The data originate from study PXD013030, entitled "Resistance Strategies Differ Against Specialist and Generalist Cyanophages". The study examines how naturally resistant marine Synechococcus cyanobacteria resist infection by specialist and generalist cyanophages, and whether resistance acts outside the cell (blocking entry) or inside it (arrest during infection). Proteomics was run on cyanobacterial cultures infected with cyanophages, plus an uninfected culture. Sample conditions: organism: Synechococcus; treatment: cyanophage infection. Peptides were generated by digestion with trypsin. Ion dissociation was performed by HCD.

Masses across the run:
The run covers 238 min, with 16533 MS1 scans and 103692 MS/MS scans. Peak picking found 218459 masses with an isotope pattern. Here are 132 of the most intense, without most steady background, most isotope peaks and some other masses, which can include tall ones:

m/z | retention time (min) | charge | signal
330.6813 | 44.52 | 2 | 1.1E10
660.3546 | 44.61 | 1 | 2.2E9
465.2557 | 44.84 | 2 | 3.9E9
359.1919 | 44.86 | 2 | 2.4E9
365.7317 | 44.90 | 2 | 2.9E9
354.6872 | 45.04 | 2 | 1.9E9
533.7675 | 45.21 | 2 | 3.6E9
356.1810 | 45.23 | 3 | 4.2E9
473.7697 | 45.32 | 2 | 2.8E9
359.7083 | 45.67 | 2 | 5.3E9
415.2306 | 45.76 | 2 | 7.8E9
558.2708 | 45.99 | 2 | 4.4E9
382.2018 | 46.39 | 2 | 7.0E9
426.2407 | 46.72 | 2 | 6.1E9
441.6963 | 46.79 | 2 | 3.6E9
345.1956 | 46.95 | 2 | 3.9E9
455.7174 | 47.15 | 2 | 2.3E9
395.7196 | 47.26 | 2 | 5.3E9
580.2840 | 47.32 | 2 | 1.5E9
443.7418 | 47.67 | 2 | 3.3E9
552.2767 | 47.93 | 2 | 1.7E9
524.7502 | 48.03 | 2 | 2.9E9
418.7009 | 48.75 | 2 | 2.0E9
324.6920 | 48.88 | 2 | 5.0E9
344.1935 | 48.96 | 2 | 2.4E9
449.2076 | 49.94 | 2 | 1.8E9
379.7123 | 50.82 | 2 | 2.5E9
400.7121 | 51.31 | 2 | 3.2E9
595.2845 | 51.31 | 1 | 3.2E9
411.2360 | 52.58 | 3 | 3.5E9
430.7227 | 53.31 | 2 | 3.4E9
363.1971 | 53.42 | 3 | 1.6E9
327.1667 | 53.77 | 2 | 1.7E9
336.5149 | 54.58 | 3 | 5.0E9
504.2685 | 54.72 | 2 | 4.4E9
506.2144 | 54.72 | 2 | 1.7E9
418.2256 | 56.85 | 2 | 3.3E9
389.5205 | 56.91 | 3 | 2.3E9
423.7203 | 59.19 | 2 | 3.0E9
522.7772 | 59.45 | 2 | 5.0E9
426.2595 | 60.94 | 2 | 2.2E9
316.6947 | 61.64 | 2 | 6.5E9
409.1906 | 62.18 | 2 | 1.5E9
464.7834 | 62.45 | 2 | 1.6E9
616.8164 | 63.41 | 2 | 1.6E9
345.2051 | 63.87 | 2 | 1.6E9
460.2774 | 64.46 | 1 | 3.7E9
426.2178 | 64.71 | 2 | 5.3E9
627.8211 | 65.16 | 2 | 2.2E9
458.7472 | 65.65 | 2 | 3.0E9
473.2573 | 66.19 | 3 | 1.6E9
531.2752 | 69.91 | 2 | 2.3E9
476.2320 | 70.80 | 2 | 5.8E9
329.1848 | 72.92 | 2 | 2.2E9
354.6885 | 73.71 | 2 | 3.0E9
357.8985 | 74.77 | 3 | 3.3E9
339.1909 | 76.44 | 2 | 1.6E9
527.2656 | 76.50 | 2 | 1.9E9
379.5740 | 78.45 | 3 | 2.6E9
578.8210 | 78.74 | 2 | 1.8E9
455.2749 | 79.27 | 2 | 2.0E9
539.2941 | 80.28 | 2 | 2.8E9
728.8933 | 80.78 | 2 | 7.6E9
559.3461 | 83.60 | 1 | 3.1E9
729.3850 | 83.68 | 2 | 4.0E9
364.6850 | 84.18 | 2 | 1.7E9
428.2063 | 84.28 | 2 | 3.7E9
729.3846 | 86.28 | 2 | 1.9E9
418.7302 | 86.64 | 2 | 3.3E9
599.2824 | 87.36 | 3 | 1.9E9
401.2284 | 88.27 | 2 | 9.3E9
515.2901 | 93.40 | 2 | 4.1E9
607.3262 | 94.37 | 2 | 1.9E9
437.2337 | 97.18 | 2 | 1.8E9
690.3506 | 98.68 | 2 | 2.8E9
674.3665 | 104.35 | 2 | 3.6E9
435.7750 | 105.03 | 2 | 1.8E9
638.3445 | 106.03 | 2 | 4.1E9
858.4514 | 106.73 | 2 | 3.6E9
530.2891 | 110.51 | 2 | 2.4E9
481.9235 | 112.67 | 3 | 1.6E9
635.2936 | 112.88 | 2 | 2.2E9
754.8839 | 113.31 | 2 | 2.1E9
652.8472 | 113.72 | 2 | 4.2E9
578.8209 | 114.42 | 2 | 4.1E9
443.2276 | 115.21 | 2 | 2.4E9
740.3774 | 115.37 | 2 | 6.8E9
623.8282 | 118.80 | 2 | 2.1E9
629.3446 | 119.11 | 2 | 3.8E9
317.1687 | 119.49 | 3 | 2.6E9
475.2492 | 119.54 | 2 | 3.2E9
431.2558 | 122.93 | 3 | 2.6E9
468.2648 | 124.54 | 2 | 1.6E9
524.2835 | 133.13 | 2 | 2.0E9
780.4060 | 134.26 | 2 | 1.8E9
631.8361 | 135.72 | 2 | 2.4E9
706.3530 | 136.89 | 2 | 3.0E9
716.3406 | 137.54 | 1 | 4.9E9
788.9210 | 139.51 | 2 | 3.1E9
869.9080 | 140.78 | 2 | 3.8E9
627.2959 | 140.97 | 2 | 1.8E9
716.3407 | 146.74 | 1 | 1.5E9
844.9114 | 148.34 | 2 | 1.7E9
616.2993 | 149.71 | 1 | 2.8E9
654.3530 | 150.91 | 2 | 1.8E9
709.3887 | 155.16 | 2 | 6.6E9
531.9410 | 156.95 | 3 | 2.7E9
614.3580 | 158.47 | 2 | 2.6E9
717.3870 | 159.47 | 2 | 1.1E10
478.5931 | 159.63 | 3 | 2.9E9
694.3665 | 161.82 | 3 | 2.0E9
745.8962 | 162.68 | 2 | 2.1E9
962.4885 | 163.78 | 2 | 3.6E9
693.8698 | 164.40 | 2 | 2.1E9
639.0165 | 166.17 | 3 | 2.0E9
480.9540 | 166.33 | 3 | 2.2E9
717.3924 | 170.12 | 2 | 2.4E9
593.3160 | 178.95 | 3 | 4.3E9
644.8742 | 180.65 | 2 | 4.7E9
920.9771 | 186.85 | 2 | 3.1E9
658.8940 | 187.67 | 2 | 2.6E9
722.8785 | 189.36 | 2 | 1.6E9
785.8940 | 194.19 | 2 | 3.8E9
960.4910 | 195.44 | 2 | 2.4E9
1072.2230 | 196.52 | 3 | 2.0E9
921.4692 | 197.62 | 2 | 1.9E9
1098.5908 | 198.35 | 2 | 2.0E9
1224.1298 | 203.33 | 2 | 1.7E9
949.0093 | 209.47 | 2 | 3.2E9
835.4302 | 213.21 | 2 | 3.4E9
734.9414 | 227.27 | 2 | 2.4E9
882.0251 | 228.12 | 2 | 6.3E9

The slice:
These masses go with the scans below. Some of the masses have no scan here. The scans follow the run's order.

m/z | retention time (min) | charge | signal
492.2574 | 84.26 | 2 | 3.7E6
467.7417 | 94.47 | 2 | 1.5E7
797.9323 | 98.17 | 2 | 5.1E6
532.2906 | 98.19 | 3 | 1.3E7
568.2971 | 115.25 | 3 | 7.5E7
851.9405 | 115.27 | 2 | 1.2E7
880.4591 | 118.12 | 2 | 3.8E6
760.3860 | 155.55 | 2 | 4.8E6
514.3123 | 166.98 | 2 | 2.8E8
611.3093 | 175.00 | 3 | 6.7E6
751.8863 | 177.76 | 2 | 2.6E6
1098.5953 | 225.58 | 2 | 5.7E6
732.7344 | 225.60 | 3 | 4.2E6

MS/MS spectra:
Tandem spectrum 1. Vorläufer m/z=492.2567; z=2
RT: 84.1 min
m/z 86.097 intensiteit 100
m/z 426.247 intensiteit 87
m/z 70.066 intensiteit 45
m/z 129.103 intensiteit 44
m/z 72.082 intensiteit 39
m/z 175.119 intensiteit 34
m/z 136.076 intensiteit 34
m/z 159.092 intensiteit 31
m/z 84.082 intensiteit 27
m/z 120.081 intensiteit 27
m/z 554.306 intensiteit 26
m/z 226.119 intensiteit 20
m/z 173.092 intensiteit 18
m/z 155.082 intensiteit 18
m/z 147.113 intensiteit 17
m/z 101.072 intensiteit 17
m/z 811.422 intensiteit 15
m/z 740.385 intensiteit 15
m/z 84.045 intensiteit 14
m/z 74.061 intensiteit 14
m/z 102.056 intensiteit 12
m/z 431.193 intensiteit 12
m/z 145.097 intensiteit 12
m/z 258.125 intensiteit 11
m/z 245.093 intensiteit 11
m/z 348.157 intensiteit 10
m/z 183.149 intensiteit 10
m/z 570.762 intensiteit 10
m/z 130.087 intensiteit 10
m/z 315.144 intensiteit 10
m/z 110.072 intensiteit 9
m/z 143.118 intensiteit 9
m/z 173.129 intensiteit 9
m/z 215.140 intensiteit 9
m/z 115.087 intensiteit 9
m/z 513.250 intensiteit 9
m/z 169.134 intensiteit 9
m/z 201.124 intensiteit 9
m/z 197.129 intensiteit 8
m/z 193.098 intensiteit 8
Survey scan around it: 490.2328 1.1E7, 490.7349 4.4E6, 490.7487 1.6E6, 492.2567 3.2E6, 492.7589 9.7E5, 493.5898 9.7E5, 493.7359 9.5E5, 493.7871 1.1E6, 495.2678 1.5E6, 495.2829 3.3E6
Best candidate: ATAWQPPGR
Est. probability: 99%
Other candidates: -
Explained peaks:
y1+ 175.119
y4+ 426.247
y5+ 554.306
y6+ 740.385
y7+ 811.422
b2+ 173.092
b2-H2O+ 155.082
b3-H2O+ 226.119
a2+ 145.097
Imm-P 70.066
Imm-T 74.061
Imm-Q-NH3 84.045
Imm-Q 101.072
Imm-W 159.092

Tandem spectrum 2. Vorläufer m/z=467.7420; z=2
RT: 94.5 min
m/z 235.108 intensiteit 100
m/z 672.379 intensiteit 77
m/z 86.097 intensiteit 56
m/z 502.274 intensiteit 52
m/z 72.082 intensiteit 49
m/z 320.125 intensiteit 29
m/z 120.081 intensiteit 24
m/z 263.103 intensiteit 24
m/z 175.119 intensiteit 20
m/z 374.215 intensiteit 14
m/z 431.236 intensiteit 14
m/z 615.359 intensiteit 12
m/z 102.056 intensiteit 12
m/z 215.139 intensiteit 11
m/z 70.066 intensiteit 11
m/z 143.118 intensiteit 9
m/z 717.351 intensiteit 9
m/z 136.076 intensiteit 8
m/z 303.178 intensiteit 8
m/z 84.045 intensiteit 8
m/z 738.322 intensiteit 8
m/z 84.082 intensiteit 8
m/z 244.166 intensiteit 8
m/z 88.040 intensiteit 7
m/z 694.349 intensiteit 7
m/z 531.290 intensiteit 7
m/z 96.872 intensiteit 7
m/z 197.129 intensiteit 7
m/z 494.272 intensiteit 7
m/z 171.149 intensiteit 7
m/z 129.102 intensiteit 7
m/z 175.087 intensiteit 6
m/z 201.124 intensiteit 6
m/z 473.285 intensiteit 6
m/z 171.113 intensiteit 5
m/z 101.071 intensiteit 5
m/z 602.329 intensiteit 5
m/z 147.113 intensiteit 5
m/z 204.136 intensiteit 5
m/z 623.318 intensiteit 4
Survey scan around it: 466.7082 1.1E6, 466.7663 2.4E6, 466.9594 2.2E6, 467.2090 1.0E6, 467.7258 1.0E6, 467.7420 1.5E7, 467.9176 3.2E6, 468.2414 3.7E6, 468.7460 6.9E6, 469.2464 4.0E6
Best candidate: DFGLAQQR
Est. probability: 99%
Other candidates: -
Explained peaks:
y1+ 175.119
y2+ 303.178
y3+ 431.236
y4+ 502.274
y5+ 615.359
y6+ 672.379
b2+ 263.103
b3+ 320.125
a1+ 88.040
a2+ 235.108
GL-CO internal 143.118
GL internal 171.113
Imm-Q-NH3 84.045
Imm-L/I 86.097
Imm-Q 101.071
Imm-F 120.081

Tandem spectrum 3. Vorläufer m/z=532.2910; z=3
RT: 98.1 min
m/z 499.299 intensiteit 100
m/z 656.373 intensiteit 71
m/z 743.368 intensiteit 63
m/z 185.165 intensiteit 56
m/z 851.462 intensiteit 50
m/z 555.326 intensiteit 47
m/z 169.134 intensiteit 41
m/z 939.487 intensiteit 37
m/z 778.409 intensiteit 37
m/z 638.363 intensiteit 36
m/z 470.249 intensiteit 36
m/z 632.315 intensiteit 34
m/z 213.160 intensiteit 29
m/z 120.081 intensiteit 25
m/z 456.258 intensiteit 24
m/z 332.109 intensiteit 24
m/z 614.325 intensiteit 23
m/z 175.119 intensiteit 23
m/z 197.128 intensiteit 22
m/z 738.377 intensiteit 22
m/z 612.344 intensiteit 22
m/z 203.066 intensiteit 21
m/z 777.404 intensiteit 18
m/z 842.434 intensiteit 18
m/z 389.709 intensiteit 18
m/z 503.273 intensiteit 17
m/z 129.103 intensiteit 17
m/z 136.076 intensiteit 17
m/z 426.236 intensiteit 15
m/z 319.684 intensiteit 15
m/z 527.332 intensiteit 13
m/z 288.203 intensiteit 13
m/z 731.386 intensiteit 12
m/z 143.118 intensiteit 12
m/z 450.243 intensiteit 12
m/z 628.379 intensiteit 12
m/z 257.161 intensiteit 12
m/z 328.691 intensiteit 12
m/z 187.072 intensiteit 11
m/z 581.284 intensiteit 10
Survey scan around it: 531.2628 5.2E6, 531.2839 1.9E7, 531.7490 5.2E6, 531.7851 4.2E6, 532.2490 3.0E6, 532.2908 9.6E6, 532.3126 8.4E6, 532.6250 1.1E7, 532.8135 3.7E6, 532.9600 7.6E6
Best candidate: RVEAVTPVEDPNLR
Est. probability: 99%
Other candidates: -
Explained peaks:
y1+ 175.119
y2+ 288.203
y4+ 499.299
y5+ 614.325
y6+ 743.368
y7+ 842.434
y8+ 939.487
y8++ 470.249
b4+ 456.258
b5+ 555.326
b6+ 656.373
b6++ 328.691
b2-NH3++ 120.081
b6-H2O+ 638.363
b6-H2O++ 319.684
a5+ 527.332
a6+ 628.379
PV-CO internal 169.134
PV internal 197.128
Another precursor seems to contribute: SDEVEAAWR (2+, m/z 531.75): b2+ 203.066, b3+ 332.109, y4+ 503.273, y5+ 632.315, y6+ 731.386

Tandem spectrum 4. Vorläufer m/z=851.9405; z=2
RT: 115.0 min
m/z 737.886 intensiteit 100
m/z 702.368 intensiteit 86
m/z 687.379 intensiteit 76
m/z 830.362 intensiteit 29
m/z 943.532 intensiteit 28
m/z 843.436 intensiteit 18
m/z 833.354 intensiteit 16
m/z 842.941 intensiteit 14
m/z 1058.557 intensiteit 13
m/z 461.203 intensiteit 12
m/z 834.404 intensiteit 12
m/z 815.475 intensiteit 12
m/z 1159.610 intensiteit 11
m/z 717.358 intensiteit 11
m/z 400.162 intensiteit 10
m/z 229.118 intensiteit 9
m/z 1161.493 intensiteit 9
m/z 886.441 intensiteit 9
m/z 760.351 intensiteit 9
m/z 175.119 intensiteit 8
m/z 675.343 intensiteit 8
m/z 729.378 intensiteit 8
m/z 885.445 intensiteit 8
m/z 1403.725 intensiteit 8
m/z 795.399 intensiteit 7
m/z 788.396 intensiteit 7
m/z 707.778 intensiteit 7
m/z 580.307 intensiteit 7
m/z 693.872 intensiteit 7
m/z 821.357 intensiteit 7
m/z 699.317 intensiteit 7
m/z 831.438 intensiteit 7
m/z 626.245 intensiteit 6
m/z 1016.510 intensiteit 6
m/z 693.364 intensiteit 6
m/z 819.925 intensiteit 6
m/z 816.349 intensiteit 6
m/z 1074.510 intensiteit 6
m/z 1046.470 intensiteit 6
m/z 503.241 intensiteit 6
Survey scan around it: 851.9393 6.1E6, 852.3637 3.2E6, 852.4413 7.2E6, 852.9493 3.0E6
Best candidate: LDAPFTDQKPGTSGLR
Est. probability: 99%
Other candidates: -
Explained peaks:
y1+ 175.119
y7+ 687.379
y8+ 815.475
y9+ 943.532
y10+ 1058.557
y11+ 1159.610
y11++ 580.307
y13+ 1403.725
y13++ 702.368
y14++ 737.886
y15++ 795.399
b2+ 229.118
b7+ 760.351
b9+ 1016.510
y13-H2O++ 693.364
y14-NH3++ 729.378
parent-H2O++ 842.941
parent-NH3++ 843.436
PFTD internal 461.203
PFTDQK internal 717.358

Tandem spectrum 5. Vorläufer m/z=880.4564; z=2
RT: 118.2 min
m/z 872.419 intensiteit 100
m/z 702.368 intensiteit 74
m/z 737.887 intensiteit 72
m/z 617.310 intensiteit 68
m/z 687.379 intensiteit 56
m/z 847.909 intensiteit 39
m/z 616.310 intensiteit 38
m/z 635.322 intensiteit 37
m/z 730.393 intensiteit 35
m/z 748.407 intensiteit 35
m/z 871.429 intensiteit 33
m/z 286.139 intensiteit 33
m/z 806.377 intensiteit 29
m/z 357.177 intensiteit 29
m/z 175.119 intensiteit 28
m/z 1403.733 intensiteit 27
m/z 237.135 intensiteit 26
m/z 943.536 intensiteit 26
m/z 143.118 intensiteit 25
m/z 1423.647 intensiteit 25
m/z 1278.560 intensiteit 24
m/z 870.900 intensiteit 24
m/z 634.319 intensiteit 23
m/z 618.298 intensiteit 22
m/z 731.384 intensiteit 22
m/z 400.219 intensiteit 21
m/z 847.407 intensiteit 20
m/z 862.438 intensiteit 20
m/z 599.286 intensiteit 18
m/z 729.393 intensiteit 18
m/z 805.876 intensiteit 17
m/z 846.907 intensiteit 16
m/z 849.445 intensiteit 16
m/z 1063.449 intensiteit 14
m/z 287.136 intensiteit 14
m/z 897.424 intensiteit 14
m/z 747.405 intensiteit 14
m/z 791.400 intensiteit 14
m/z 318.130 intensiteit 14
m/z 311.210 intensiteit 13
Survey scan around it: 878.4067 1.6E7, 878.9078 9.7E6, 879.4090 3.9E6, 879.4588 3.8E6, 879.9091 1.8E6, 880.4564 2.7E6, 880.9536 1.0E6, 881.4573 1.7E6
Best candidate: [+57.0215]-LDAPFTDQKPGTSGLR
Est. probability: 30%
Other candidates: LD[+57.0215]APFTDQKPGTSGLR, probability 5%; other, probability 65%
Explained peaks (first sequence):
y1+ 175.119
y7+ 687.379
y9+ 943.536
y13+ 1403.733
y13++ 702.368
y14++ 737.887
b2+ 286.139
b3+ 357.177
a1+ 143.118

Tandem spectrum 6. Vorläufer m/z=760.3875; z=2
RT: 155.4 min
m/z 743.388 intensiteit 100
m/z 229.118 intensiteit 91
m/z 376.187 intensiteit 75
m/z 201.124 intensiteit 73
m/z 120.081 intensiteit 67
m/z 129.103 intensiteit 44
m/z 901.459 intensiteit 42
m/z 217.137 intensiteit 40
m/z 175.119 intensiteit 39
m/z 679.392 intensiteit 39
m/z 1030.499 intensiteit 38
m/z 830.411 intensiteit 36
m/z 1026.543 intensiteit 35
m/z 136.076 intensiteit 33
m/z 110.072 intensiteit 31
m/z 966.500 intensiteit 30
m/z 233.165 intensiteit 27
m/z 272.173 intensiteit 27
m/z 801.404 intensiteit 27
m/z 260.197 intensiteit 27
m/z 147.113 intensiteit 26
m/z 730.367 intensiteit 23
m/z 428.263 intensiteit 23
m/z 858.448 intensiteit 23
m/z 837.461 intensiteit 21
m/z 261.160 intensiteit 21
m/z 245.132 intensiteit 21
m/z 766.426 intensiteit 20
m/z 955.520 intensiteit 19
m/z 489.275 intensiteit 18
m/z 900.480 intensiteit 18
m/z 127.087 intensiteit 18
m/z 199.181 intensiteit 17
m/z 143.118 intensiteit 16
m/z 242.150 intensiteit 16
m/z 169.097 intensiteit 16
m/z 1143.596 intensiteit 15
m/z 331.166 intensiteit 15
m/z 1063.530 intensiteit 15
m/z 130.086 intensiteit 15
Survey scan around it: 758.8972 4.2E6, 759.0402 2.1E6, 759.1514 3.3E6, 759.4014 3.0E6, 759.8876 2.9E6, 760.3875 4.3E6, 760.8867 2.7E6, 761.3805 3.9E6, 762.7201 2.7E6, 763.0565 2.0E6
Best candidate: DIFIEASPPNIM[+15.9949]R with an M+1 precursor
Est. probability: 90%
Other candidates: -
Explained peaks:
y1+ 175.119
y6+ 743.388
y8+ 901.459
y9+ 1030.499
b2+ 229.118
b3+ 376.187
b4+ 489.275
y6-CH4SO+ 679.392
y7-CH4SO+ 766.426
y8-CH4SO+ 837.461
y9-CH4SO+ 966.500
a2+ 201.124
IF-CO internal 233.165
IF internal 261.160
Imm-F 120.081

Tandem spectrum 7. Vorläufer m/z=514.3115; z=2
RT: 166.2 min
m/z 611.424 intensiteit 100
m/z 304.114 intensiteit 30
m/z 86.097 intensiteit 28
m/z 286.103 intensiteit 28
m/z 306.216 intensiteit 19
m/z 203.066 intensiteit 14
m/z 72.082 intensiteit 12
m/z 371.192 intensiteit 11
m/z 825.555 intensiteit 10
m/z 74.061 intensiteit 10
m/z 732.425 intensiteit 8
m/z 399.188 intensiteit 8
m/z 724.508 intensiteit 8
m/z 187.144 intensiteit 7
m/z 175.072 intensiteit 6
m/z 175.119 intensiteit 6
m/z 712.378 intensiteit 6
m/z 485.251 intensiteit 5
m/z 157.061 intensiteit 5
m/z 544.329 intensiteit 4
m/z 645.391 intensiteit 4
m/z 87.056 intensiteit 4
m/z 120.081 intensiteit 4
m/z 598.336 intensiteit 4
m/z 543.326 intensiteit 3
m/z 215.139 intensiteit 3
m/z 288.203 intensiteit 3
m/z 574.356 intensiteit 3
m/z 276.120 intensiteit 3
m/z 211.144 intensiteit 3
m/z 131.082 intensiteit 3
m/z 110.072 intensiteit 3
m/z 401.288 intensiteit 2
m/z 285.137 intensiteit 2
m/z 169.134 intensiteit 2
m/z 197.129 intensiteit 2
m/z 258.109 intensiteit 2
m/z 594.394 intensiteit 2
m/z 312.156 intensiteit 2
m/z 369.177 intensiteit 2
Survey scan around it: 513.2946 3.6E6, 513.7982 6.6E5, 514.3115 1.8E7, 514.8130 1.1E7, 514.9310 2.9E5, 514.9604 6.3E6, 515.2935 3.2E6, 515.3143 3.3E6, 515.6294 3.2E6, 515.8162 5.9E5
Best candidate: SDTLPLLLR
Est. probability: 99%
Other candidates: -
Explained peaks:
y1+ 175.119
y2+ 288.203
y3+ 401.288
y5+ 611.424
y5++ 306.216
y6+ 724.508
y7+ 825.555
b2+ 203.066
b3+ 304.114
y5-NH3+ 594.394
b3-H2O+ 286.103
b4-H2O+ 399.188
a2+ 175.072
a3+ 276.120
TL-CO internal 187.144
TL-H2O internal 197.129
LP internal 211.144
TL internal 215.139
Imm-T 74.061
Imm-L/I 86.097

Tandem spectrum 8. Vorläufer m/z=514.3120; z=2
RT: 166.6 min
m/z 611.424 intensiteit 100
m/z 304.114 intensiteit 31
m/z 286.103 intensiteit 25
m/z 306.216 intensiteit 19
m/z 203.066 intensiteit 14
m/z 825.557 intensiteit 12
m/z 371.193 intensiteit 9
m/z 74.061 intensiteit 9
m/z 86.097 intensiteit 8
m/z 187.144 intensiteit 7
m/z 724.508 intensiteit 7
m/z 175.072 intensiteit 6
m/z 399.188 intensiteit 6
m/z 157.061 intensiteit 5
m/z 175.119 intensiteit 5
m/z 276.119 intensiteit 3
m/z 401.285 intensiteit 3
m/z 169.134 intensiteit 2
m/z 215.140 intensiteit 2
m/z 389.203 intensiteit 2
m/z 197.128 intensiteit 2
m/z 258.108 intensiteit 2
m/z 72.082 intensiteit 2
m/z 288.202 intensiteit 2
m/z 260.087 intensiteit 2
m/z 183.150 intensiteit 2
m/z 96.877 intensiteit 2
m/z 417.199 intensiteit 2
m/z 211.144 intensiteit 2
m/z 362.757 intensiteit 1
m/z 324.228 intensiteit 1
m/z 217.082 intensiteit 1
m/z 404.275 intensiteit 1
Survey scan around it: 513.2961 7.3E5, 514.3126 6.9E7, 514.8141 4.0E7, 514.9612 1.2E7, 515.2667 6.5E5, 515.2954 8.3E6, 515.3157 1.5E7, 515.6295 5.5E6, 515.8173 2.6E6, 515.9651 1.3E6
The same precursor as scan 7 and at about the same time. The peaks in common include that scan's b3+, y1+, y2+, y3+, y5+, y5++, y6+ and y7+.
Best candidate: SDTLPLLLR
Est. probability: 99%
Other candidates: -
Explained peaks:
y1+ 175.119
y2+ 288.202
y3+ 401.285
y5+ 611.424
y5++ 306.216
y6+ 724.508
y6++ 362.757
y7+ 825.557
b2+ 203.066
b3+ 304.114
b4+ 417.199
y7-H2O++ 404.275
b3-H2O+ 286.103
b4-H2O+ 399.188
a2+ 175.072
a3+ 276.119
a4+ 389.203
LP-CO internal 183.150
TL-CO internal 187.144
TL-H2O internal 197.128
LP internal 211.144
TL internal 215.140
DT internal 217.082
LPL internal 324.228
Imm-T 74.061
Imm-L/I 86.097

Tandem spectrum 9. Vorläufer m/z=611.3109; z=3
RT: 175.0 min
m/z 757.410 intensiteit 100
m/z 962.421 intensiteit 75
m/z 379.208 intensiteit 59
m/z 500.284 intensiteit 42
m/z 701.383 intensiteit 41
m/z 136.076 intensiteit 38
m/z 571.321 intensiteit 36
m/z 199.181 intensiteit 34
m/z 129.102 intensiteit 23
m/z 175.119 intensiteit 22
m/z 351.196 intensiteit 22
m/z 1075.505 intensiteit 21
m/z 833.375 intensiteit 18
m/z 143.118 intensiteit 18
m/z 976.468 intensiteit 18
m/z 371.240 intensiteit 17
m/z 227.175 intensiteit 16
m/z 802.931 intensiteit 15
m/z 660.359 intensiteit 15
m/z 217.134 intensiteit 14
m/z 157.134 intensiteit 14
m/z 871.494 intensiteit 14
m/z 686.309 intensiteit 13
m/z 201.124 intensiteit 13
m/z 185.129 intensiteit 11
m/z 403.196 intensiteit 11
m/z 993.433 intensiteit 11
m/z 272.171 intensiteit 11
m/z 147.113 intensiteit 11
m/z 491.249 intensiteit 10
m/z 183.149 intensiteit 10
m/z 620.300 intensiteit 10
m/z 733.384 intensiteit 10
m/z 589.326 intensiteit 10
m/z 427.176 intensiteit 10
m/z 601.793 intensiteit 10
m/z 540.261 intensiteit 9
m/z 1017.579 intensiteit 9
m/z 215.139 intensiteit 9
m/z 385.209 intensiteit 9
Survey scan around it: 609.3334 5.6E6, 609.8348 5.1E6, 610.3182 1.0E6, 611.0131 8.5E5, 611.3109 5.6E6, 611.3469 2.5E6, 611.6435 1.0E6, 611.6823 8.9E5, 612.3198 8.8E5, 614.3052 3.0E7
Best candidate: ETERLLKEQSQEADR
Est. probability: 45%
Other candidates: other, probability 55%
Explained peaks:
y1+ 175.119
y7+ 833.375
y8+ 962.421
b8++ 500.284

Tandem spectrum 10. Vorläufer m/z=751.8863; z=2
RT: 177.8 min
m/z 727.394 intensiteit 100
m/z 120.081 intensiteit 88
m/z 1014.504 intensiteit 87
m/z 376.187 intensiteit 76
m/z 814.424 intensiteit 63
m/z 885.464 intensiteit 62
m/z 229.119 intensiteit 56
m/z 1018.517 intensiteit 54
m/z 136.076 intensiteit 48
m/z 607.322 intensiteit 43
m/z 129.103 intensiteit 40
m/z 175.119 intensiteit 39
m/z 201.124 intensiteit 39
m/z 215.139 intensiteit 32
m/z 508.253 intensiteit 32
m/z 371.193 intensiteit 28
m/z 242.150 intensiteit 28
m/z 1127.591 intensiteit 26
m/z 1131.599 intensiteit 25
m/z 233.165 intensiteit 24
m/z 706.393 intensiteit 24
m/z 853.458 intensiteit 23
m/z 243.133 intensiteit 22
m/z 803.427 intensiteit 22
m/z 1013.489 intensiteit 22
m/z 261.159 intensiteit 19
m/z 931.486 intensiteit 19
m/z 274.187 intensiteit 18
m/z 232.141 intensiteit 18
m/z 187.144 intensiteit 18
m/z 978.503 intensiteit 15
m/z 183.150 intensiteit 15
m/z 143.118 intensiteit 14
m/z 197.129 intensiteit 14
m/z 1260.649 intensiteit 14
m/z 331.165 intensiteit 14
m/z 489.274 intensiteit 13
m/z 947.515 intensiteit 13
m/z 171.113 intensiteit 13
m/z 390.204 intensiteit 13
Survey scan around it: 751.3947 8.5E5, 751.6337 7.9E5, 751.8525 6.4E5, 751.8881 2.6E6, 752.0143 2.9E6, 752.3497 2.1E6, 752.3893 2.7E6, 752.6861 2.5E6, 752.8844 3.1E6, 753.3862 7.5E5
Best candidate: DIFIEASPPNIMR
Est. probability: 99%
Other candidates: -
Explained peaks:
y1+ 175.119
y6+ 727.394
y7+ 814.424
y8+ 885.464
y9+ 1014.504
y10+ 1127.591
b2+ 229.119
b3+ 376.187
b4+ 489.274
a2+ 201.124
IE-CO internal 215.139
IF-CO internal 233.165
IE internal 243.133
IF internal 261.159
FIE internal 390.204
Imm-F 120.081

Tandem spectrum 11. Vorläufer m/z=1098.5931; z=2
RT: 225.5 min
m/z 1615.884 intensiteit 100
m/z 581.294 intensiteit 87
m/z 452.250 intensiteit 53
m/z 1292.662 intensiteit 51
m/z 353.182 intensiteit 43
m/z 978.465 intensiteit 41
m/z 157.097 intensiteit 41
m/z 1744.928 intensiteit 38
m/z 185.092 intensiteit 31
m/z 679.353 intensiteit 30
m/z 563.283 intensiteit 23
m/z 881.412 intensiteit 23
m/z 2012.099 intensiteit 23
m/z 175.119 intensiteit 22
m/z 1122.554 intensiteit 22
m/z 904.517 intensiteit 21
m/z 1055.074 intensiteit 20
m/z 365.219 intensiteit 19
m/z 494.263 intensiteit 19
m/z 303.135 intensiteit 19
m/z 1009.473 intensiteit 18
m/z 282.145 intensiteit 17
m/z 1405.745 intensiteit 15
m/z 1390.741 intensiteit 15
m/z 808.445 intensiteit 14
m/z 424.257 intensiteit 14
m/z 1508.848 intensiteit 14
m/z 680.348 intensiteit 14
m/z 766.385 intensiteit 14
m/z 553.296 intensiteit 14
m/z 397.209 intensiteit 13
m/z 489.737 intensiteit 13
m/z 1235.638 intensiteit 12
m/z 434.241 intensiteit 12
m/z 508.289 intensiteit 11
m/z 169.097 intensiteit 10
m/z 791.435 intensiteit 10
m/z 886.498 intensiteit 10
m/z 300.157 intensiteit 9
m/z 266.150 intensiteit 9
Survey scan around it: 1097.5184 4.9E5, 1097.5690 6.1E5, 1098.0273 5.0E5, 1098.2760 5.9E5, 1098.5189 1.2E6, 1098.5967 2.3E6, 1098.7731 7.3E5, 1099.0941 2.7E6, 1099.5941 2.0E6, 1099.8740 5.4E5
Best candidate: SPPAVEPLLGLLQSDGNAYVR
Est. probability: 98%
Other candidates: -
Explained peaks:
y1+ 175.119
y4+ 508.289
y6+ 679.353
y8+ 881.412
y9+ 1009.473
y10+ 1122.554
y11+ 1235.638
y12+ 1292.662
y13+ 1405.745
y15+ 1615.884
y15++ 808.445
y16+ 1744.928
y19+ 2012.099
y20++ 1055.074
b2+ 185.092
b3+ 282.145
b4+ 353.182
b5+ 452.250
b6+ 581.294
b8+ 791.435
b9+ 904.517
b5-H2O+ 434.241
b6-H2O+ 563.283
b9-H2O+ 886.498
a2+ 157.097
a5+ 424.257
a6+ 553.296
PA internal 169.097
PPA internal 266.150
AVE internal 300.157
PPAV internal 365.219
PAVE internal 397.209
PPAVE internal 494.263

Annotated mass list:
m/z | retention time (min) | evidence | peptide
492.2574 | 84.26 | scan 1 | ATAWQPPGR
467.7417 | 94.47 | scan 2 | DFGLAQQR
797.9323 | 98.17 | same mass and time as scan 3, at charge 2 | RVEAVTPVEDPNLR
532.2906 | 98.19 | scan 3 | RVEAVTPVEDPNLR
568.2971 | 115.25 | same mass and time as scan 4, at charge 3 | LDAPFTDQKPGTSGLR
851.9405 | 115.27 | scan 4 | LDAPFTDQKPGTSGLR
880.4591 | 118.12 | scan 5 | [+57.0215]-LDAPFTDQKPGTSGLR (only a guess)
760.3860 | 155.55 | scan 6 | DIFIEASPPNIM[+15.9949]R with an M+1 precursor
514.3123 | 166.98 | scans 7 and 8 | SDTLPLLLR
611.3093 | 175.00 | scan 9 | ETERLLKEQSQEADR (only a guess)
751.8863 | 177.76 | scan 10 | DIFIEASPPNIMR
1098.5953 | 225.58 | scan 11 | SPPAVEPLLGLLQSDGNAYVR
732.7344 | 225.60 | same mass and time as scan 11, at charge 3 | SPPAVEPLLGLLQSDGNAYVR